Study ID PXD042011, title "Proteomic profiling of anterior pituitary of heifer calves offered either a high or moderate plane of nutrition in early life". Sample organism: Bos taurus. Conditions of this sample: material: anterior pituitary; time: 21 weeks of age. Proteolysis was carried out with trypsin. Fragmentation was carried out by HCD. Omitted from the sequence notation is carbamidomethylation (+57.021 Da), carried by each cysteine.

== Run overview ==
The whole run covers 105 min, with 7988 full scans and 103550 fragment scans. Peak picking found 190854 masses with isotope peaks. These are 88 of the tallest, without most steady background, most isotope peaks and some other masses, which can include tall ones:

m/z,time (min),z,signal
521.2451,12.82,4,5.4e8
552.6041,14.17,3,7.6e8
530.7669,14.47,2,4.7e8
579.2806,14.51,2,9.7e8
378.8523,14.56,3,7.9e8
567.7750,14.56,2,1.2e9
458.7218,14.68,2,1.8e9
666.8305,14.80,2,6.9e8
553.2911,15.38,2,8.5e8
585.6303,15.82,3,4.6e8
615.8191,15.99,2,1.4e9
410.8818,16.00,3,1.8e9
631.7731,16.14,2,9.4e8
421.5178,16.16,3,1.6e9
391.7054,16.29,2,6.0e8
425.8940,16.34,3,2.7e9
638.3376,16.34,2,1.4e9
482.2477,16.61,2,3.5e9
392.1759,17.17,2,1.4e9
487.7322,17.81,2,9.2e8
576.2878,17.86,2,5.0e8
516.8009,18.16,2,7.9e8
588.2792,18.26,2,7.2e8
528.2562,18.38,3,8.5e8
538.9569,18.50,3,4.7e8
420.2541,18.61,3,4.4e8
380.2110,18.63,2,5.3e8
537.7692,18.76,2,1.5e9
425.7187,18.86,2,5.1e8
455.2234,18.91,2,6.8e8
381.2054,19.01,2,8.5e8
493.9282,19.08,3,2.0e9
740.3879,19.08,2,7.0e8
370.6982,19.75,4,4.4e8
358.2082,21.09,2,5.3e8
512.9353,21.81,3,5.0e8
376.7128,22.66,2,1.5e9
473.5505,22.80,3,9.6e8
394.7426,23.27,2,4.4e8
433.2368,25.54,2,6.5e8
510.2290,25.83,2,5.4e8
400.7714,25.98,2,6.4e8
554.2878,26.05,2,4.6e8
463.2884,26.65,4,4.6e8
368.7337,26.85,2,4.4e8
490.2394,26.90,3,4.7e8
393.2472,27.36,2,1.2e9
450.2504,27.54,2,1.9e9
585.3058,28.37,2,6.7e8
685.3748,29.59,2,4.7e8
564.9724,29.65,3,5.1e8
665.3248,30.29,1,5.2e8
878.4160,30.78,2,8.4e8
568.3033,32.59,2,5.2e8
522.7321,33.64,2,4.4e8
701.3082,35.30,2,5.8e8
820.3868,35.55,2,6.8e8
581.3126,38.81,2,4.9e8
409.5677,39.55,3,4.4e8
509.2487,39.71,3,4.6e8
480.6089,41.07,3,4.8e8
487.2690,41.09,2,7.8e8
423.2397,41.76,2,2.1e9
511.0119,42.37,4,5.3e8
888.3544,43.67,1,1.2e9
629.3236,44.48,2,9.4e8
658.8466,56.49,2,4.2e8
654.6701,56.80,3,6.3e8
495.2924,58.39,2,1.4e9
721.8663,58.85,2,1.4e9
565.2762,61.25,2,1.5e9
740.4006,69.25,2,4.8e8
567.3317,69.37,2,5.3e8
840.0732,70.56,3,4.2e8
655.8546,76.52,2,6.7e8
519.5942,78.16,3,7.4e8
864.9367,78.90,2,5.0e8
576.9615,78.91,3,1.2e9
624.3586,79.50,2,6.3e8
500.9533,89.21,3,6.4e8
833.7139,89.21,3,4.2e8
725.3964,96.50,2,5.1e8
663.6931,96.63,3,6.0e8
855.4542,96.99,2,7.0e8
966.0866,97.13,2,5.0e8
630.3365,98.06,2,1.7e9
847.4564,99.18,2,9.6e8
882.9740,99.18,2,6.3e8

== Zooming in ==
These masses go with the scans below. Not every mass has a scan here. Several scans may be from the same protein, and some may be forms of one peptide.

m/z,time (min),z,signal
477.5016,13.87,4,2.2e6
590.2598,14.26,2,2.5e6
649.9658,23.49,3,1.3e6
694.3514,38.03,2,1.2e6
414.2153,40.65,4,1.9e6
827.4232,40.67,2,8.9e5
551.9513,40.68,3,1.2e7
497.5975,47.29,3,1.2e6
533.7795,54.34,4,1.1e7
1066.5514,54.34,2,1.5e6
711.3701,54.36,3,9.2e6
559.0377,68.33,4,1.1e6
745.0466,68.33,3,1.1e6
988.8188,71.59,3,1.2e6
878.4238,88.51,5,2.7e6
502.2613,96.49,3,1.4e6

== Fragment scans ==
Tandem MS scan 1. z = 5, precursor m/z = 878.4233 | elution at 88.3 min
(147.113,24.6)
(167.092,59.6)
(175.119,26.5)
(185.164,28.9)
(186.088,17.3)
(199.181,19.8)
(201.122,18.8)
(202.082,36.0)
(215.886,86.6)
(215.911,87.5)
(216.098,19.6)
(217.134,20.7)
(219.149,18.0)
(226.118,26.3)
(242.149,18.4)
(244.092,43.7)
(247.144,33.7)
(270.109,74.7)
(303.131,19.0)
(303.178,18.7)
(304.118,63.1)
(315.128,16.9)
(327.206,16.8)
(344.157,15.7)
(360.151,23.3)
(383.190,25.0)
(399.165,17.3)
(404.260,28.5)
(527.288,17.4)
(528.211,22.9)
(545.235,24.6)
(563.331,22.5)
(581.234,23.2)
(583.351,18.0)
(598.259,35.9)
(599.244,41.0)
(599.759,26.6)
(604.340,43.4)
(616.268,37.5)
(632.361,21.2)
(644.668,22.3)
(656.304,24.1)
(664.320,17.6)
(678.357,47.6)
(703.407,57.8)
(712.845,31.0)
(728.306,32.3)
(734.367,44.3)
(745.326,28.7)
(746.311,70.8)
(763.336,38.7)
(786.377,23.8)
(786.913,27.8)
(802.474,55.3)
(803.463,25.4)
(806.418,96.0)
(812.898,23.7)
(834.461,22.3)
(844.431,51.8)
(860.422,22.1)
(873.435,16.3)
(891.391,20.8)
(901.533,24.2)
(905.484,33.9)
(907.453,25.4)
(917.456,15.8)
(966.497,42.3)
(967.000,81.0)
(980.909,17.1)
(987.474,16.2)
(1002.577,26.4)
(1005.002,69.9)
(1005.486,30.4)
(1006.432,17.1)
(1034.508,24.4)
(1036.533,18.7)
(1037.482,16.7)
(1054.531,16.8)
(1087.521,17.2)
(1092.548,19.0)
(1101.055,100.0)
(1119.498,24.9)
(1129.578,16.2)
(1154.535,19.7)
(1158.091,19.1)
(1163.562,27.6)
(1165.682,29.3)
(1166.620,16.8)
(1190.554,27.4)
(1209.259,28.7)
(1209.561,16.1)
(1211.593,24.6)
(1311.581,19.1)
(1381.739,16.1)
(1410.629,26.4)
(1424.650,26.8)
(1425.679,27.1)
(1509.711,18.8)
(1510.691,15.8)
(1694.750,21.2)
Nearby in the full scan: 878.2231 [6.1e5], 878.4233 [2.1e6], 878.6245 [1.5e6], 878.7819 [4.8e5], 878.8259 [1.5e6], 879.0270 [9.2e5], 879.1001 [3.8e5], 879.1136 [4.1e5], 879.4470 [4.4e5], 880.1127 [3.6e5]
Peaks accounted for:
- 147.11: y1
- 404.26: y3
- 604.34: y5
- 703.41: y6
- 802.47: y7
- 786.91: y14^2+
- 844.43: y15^2+
- 966.50: y17^2+
- 644.67: y17^3+
- 1101.06: y20^2+
- 734.37: y20^3+
- 202.08: b2
- 303.13: b3
- 360.15: b4
- 545.24: b6
- 616.27: b7
- 763.34: b8
- 980.91: b17^2+
- 1092.55: y20-NH3^2+
- 399.17: b5-H2O
- 528.21: b6-NH3
- 598.26: b7-H2O
- 599.24: b7-NH3
- 745.33: b8-H2O
- 746.31: b8-NH3
- 216.10: internal TGG
- 270.11: internal PGD
- 344.16: internal TGGQ
- 383.19: internal LPGD
- 967.00: y17^2+ M+1
Top candidate: SNTGGQAFPQCVFDHWQILPGDPFDNTSRPSQVVAETRK as its M+1 isotope - fair; or SNTGGQAFPQCVFDHWQ[Deamidated]ILPGDPFDNTSRPSQVVAETRK - speculative

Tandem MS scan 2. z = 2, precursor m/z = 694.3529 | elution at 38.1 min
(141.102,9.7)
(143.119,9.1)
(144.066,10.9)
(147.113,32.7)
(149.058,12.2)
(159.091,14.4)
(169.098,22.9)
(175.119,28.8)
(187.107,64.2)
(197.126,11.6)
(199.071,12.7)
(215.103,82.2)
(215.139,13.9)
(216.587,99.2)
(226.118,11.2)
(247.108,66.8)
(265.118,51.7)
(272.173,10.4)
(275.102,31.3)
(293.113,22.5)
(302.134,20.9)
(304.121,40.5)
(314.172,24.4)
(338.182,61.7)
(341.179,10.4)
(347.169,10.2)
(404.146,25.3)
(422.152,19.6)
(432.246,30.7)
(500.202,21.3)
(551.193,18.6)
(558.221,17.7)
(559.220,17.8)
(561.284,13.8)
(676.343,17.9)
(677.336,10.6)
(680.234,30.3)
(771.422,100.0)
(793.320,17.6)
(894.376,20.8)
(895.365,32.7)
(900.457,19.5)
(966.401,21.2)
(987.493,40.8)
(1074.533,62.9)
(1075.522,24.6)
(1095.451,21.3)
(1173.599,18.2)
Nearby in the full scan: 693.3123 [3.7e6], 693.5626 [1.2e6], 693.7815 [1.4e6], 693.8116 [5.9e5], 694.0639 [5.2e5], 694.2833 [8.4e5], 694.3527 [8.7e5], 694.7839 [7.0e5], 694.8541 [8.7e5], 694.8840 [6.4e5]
Peaks accounted for:
- 147.11: y1
- 432.25: y4
- 561.28: y5
- 771.42: y7
- 900.46: y8
- 987.49: y9
- 1074.53: y10
- 1173.60: y11
- 215.10: b2
- 314.17: b3
- 187.11: a2
- 302.13: internal DVS
Top candidate: VDVSSEPLEGVEK - firm

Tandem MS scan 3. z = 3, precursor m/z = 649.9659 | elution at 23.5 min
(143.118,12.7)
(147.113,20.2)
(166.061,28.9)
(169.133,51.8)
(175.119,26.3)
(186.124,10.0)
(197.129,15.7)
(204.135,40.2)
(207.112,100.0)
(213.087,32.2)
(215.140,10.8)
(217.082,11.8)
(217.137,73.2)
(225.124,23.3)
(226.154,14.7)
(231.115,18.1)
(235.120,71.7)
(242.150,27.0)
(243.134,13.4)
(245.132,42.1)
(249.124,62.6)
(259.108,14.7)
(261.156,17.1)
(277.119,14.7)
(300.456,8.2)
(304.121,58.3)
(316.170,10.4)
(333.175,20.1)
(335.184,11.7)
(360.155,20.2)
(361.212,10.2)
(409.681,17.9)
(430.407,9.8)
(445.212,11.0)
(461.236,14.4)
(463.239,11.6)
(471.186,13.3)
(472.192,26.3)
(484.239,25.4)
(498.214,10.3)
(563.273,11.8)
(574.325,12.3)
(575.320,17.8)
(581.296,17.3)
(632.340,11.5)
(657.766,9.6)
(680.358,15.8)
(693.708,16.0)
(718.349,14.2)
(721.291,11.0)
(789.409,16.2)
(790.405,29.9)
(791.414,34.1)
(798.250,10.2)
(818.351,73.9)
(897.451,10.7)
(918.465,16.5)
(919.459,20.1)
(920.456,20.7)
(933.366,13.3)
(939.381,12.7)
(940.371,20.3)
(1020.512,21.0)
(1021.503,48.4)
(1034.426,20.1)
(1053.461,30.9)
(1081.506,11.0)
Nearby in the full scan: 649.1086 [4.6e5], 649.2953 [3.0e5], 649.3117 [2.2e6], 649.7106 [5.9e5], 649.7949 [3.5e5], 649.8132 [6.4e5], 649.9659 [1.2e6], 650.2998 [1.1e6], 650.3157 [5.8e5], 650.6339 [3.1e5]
Peaks accounted for:
- 147.11: y1
- 261.16: y2
- 721.29: y6
- 818.35: y7
- 409.68: y7^2+
- 933.37: y8
- 1034.43: y9
- 718.35: b6
- 897.45: b8-NH3
- 207.11: a2
Top candidate: SFPKEEPVTDPDESENK - good

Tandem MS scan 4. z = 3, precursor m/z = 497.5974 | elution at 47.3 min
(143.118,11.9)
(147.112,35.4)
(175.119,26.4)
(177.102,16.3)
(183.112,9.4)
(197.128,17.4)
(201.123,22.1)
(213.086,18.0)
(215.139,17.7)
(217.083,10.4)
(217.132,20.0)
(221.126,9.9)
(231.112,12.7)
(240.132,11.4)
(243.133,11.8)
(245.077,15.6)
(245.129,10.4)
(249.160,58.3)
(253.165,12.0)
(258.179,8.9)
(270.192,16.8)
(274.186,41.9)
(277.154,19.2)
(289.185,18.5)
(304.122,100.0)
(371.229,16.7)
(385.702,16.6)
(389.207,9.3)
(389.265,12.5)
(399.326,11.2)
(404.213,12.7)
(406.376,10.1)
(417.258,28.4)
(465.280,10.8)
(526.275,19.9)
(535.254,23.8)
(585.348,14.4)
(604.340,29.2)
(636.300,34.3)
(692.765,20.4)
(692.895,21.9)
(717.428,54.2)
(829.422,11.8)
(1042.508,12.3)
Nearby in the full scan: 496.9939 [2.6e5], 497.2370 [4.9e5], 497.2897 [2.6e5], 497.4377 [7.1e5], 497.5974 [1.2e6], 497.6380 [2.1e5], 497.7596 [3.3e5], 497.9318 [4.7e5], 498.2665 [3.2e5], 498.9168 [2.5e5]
Peaks accounted for:
- 147.11: y1
- 289.19: y3
- 404.21: y4
- 535.25: y5
- 636.30: y6
- 243.13: b2
- 371.23: b3
- 201.12: y2-NH3
- 215.14: a2
Top candidate: LEKLEELTMDAAK - firm

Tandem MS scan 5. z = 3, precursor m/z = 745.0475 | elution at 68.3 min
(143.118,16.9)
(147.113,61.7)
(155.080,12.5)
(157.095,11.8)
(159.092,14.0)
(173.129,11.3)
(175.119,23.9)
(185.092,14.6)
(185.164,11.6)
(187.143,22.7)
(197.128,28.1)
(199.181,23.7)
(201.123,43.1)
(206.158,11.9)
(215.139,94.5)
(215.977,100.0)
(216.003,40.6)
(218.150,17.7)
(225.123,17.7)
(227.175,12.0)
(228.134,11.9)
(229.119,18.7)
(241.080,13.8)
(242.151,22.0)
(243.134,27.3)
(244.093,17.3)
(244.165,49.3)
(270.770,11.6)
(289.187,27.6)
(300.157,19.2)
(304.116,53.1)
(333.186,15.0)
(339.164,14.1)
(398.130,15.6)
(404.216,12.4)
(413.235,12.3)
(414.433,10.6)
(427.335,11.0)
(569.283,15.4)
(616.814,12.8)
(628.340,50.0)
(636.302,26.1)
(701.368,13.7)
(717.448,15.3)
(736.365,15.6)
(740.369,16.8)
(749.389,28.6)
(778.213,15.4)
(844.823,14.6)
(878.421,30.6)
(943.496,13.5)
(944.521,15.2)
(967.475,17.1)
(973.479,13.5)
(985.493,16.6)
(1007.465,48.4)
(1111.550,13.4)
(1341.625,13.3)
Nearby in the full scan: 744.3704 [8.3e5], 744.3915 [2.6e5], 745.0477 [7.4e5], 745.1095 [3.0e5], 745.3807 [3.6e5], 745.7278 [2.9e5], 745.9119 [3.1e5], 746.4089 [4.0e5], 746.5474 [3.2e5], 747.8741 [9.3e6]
Against scan 4, this peptide measures about 742.35 Da heavier. Recurring here: that scan's y1, y3, y4 and y6. Moved by the same mass: that scan's b2 to 985.49 (b8 here).
Peaks accounted for:
- 147.11: y1
- 218.15: y2
- 289.19: y3
- 404.22: y4
- 636.30: y6
- 749.39: y7
- 878.42: y8
- 1007.47: y9
- 243.13: b2
- 985.49: b8
- 201.12: y2-NH3
- 225.12: b2-H2O
- 339.16: b3-H2O
- 967.48: b8-H2O
- 215.14: a2
Top candidate: ELNEEKLEKLEELTMDAAK - firm

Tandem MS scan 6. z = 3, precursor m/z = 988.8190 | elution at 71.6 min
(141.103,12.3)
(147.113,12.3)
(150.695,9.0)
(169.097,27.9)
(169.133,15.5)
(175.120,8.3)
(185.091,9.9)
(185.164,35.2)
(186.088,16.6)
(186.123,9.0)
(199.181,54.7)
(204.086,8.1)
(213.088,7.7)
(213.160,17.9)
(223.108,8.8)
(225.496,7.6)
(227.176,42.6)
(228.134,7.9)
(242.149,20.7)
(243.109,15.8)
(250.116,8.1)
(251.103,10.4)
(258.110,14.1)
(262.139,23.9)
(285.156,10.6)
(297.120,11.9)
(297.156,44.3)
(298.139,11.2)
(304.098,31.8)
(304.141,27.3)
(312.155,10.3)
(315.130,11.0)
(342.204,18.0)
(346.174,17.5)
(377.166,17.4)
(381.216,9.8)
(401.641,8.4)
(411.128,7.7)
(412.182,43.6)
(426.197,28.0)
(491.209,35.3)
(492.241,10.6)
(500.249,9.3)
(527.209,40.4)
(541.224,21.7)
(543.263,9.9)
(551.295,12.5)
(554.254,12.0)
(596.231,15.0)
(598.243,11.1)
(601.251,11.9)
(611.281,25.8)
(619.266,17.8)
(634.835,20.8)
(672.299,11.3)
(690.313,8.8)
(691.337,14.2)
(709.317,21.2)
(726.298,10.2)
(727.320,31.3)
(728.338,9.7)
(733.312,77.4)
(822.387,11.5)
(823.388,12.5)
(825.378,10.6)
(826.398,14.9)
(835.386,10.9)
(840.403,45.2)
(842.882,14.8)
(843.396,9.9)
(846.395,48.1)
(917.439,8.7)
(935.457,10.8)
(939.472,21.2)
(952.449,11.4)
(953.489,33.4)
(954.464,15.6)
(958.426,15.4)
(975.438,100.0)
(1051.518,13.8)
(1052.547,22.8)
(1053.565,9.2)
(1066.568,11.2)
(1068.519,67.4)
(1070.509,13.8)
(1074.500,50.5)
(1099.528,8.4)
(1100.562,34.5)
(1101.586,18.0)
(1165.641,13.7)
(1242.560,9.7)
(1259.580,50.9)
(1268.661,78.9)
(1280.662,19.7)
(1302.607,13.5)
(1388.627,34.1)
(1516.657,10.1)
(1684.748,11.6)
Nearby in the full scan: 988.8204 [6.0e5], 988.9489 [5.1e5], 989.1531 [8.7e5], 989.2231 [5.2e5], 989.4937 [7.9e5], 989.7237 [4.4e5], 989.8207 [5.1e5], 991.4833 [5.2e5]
Peaks accounted for:
- 147.11: y1
- 262.14: y2
- 377.17: y3
- 491.21: y4
- 619.27: y5
- 733.31: y6
- 846.40: y7
- 975.44: y8
- 1074.50: y9
- 1259.58: y11
- 1388.63: y12
- 1684.75: y15
- 842.88: y15^2+
- 213.16: b2
- 826.40: b8
- 939.47: b9
- 1052.55: b10
- 1165.64: b11
- 1280.66: b12
- 601.25: y5-H2O
- 1242.56: y11-NH3
- 185.16: a2
- 285.16: internal GQV
- 297.12: internal AEN-H2O
- 297.16: internal PAQ
- 298.14: internal PAE
- 315.13: internal AEN
- 342.20: internal LLD
- 412.18: internal PAEN
- 426.20: internal PAQE
- 527.21: internal PAEND
- 611.28: internal PAQEGQ
Top candidate: LVPAENDSILLDPAQEGQVELNQNDDK - firm

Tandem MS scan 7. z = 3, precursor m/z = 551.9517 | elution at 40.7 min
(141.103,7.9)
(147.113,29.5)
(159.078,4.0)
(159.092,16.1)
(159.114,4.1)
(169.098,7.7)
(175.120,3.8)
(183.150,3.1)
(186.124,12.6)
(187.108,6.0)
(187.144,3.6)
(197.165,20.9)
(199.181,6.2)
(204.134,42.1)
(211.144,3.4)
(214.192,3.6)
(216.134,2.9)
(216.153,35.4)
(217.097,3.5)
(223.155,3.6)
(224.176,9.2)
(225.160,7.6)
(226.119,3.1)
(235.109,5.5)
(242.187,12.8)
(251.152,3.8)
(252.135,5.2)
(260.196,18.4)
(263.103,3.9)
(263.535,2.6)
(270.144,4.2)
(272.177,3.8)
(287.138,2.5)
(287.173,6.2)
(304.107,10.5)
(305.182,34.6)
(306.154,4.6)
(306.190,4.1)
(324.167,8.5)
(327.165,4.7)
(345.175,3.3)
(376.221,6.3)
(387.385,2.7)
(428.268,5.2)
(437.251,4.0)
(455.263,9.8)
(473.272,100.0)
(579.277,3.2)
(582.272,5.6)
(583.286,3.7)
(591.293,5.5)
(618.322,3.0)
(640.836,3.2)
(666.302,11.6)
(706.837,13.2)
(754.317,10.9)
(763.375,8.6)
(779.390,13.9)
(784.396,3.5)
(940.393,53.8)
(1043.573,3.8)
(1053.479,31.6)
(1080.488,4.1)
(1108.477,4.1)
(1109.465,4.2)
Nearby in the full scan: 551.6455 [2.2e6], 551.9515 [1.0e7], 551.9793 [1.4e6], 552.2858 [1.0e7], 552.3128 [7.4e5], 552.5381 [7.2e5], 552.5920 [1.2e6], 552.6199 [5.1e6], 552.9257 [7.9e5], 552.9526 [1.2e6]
Peaks accounted for:
- 147.11: y1
- 204.13: y2
- 305.18: y3
- 376.22: y4
- 473.27: y5
- 706.84: y12^2+
- 763.38: y13^2+
- 242.19: b2
- 428.27: b3
- 591.29: b9^2+
- 186.12: y2-H2O
- 187.11: y2-NH3
- 287.17: y3-H2O
- 455.26: y5-H2O
- 224.18: b2-H2O
- 225.16: b2-NH3
- 583.29: b5-NH3
- 214.19: a2
- 141.10: internal PA-CO
- 159.08: internal TG
- 169.10: internal PA
- 235.11: internal FD-CO
- 252.14: internal PAT-H2O
- 263.10: internal FD
- 270.14: internal PAT
- 327.17: internal PATG
- 582.27: internal DRYF
- 159.09: imm(W)
Top candidate: KLWGDRYFDPATGK - firm

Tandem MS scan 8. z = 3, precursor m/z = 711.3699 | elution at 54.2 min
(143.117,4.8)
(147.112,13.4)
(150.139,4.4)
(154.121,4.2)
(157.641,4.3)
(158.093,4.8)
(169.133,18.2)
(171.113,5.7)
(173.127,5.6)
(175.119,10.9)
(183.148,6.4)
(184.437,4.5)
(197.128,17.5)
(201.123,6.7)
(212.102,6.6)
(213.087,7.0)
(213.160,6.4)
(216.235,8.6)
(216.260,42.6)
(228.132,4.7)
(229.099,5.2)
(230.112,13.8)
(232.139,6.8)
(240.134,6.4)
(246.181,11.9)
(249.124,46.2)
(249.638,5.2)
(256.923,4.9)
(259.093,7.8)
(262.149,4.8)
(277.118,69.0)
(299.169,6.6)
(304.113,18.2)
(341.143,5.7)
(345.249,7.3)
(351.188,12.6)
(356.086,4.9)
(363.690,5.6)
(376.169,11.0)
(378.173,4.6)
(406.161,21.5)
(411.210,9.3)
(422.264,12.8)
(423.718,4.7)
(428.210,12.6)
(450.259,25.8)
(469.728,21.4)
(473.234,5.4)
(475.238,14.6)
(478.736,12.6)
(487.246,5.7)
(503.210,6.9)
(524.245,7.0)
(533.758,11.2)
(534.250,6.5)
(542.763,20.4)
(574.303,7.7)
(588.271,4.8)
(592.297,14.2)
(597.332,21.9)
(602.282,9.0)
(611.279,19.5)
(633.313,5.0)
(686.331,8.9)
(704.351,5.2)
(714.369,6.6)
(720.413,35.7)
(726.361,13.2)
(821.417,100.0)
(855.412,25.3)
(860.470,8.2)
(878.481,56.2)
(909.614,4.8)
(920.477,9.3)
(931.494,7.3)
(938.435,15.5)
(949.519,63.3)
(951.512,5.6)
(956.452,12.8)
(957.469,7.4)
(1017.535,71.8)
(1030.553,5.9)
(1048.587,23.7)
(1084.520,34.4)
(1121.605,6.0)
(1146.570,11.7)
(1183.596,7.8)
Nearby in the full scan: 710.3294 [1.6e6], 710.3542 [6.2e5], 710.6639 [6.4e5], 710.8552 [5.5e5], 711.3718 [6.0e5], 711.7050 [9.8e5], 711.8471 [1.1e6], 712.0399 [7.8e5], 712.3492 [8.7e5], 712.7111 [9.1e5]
Peaks accounted for:
- 147.11: y1
- 246.18: y2
- 345.25: y3
- 173.13: y3^2+
- 720.41: y6
- 878.48: y8
- 949.52: y9
- 1048.59: y10
- 351.19: b3
- 450.26: b4
- 597.33: b5
- 299.17: b5^2+
- 726.36: b6
- 363.69: b6^2+
- 855.41: b7
- 428.21: b7^2+
- 956.45: b8
- 478.74: b8^2+
- 1084.52: b9
- 542.76: b9^2+
- 1183.60: b10
- 592.30: b10^2+
- 860.47: y8-H2O
- 931.49: y9-H2O
- 938.44: b8-H2O
- 469.73: b8-H2O^2+
- 533.76: b9-H2O^2+
- 534.25: b9-NH3^2+
- 422.26: a4
- 143.12: internal VA-CO
- 171.11: internal VA
- 212.10: internal TQ-H2O
- 228.13: internal QV
- 229.10: internal PM
- 230.11: internal TQ
- 249.12: internal FE-CO
- 259.09: internal EE
- 277.12: internal FE
- 376.17: internal PMF
- 406.16: internal FEE
- 475.24: internal PMFV
- 574.30: internal PMFVV
Top candidate: RGHVFEETQVAGTPMFVVK - firm

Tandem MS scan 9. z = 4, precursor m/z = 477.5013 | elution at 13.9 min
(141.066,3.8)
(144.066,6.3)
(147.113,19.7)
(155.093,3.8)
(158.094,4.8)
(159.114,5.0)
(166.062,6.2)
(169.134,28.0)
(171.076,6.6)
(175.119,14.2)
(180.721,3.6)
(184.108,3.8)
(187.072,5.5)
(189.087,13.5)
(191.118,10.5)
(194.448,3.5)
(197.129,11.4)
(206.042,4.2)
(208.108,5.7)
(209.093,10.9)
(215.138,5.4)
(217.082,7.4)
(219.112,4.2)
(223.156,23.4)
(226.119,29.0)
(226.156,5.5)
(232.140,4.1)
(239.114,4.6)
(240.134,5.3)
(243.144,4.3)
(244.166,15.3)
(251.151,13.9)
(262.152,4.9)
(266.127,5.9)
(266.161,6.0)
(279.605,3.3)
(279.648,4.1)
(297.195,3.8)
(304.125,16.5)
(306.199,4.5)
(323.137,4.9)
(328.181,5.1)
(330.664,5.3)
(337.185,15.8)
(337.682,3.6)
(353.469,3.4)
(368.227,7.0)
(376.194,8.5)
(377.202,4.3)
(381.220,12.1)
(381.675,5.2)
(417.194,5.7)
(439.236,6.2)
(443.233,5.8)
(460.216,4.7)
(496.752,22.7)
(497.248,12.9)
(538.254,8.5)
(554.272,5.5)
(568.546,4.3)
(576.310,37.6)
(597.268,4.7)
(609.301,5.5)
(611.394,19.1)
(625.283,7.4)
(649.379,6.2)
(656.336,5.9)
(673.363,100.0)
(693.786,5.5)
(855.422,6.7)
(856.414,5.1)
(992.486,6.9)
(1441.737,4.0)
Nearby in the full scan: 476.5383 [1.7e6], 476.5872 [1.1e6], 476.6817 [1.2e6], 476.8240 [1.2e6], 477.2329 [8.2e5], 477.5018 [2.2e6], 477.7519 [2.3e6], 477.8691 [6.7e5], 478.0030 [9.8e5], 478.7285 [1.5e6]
Peaks accounted for:
- 175.12: y1
- 262.15: y2
- 376.19: y3
- 576.31: y5
- 673.36: y6
- 337.19: y6^2+
- 251.15: b2
- 649.38: b5
- 439.24: b7^2+
- 992.49: b8
- 496.75: b8^2+
- 158.09: y1-NH3
- 460.22: y4-NH3
- 656.34: y6-NH3
- 328.18: y6-H2O^2+
- 609.30: b10-NH3^2+
- 223.16: a2
- 169.13: internal PV-CO
- 197.13: internal PV
- 226.16: internal KP
- 243.14: internal NK
Top candidate: HIRLENNDNKPVTNSR - firm

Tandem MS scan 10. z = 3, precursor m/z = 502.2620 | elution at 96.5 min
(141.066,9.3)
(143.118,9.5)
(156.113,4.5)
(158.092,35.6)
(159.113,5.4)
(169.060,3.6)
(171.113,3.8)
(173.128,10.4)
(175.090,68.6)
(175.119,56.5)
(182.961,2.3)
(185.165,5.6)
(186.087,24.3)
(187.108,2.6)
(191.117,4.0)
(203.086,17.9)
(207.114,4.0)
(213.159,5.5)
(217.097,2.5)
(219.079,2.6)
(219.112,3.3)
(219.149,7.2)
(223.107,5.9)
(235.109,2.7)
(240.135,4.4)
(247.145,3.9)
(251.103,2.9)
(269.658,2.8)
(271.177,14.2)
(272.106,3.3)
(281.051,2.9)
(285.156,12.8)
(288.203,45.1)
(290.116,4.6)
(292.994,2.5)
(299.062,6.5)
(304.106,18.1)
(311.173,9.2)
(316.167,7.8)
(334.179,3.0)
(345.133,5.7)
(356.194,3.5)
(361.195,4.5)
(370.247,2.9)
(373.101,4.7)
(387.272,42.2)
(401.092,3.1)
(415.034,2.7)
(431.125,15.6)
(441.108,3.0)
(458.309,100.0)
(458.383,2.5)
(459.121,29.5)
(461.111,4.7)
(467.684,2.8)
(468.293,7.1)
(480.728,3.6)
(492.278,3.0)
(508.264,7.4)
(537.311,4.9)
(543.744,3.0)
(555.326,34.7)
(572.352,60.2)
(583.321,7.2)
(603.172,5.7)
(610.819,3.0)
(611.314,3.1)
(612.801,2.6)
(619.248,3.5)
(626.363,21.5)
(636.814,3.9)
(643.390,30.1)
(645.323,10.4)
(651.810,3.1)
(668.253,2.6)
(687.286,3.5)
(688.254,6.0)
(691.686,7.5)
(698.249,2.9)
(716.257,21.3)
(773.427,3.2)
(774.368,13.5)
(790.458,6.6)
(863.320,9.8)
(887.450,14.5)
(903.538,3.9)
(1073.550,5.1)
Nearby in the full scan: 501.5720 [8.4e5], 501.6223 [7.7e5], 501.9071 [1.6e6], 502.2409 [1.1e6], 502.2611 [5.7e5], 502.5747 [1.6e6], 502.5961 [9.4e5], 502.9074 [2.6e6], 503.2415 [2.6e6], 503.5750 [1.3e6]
Peaks accounted for:
- 175.12: y1
- 361.20: y2
- 508.26: y3
- 645.32: y4
- 774.37: y5
- 887.45: y6
- 1073.55: y8
- 610.82: y9^2+
- 186.09: b2
- 285.16: b3
- 169.06: b2-NH3
- 158.09: a2
Top candidate: NAVFSVIEHFWR - firm

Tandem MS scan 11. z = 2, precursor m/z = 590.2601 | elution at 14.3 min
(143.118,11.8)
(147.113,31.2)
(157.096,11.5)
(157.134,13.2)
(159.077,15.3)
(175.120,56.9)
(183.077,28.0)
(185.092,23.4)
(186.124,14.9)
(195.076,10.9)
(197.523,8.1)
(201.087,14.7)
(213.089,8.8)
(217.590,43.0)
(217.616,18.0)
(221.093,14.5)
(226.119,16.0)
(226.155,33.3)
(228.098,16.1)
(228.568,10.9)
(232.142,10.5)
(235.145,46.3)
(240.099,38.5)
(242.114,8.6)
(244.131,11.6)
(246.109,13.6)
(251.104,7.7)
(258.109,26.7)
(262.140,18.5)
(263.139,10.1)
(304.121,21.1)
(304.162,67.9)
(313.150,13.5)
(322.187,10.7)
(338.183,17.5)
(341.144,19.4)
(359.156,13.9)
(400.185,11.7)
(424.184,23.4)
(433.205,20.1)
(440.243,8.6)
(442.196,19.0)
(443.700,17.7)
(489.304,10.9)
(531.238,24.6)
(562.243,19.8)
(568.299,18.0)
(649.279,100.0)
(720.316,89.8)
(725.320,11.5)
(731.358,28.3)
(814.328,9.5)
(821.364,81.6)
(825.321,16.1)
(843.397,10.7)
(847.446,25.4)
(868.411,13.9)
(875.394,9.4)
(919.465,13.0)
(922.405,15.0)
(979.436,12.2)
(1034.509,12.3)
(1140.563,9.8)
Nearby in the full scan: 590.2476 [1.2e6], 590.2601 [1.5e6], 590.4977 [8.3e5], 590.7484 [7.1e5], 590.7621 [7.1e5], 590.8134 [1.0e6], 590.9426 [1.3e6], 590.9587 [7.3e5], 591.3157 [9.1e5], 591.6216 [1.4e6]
Peaks accounted for:
- 175.12: y1
- 304.16: y2
- 433.21: y3
- 562.24: y4
- 649.28: y5
- 720.32: y6
- 821.36: y7
- 922.41: y8
- 979.44: y9
- 201.09: b2
- 258.11: b3
- 359.16: b4
- 531.24: b6
- 183.08: b2-H2O
- 240.10: b3-H2O
- 341.14: b4-H2O
- 442.20: b5-H2O
- 159.08: internal GT
- 228.10: internal SGT-H2O
- 246.11: internal SGT
Top candidate: [Acetyl]-ASGTTASEEER - firm

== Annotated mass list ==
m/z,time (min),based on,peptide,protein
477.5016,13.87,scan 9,HIRLENNDNKPVTNSR,YTHDF3
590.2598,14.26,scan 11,[Acetyl]-ASGTTASEEER,PRKAR1A
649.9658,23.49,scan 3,SFPKEEPVTDPDESENK,NOP56
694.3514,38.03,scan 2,VDVSSEPLEGVEK,TP53BP1
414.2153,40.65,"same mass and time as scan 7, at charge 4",KLWGDRYFDPATGK,EEF2
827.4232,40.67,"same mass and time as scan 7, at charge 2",KLWGDRYFDPATGK,EEF2
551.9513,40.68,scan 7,KLWGDRYFDPATGK,EEF2
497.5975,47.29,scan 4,LEKLEELTMDAAK,NOP56
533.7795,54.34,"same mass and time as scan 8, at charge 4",RGHVFEETQVAGTPMFVVK,EEF2
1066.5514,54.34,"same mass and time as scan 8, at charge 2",RGHVFEETQVAGTPMFVVK,EEF2
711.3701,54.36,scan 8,RGHVFEETQVAGTPMFVVK,EEF2
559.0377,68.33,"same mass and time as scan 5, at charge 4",ELNEEKLEKLEELTMDAAK,NOP56
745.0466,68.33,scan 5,ELNEEKLEKLEELTMDAAK,NOP56
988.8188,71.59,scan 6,LVPAENDSILLDPAQEGQVELNQNDDK,TP53BP1
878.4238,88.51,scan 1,SNTGGQAFPQCVFDHWQILPGDPFDNTSRPSQVVAETRK as its M+1 isotope (modification uncertain),EEF2
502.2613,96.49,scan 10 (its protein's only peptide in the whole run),NAVFSVIEHFWR,SNAP47 (rests on one peptide)

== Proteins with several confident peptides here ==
- Scans 1, 7 and 8: 3 peptides of Elongation factor 2 (EEF2, Q3SYU2). These scans cover residues 259-272, 767-785 and 802-840 of its 858 residues.
- Scans 2 and 6: 2 peptides of TP53-binding protein 1 (TP53BP1, E1BDS6). These scans cover residues 553-579 and 762-774 of its 1966 residues.
- Scans 3, 4 and 5: 3 peptides of Nucleolar protein 56 (NOP56, Q3SZ63). These scans cover residues 222-240 and 536-552 of its 596 residues.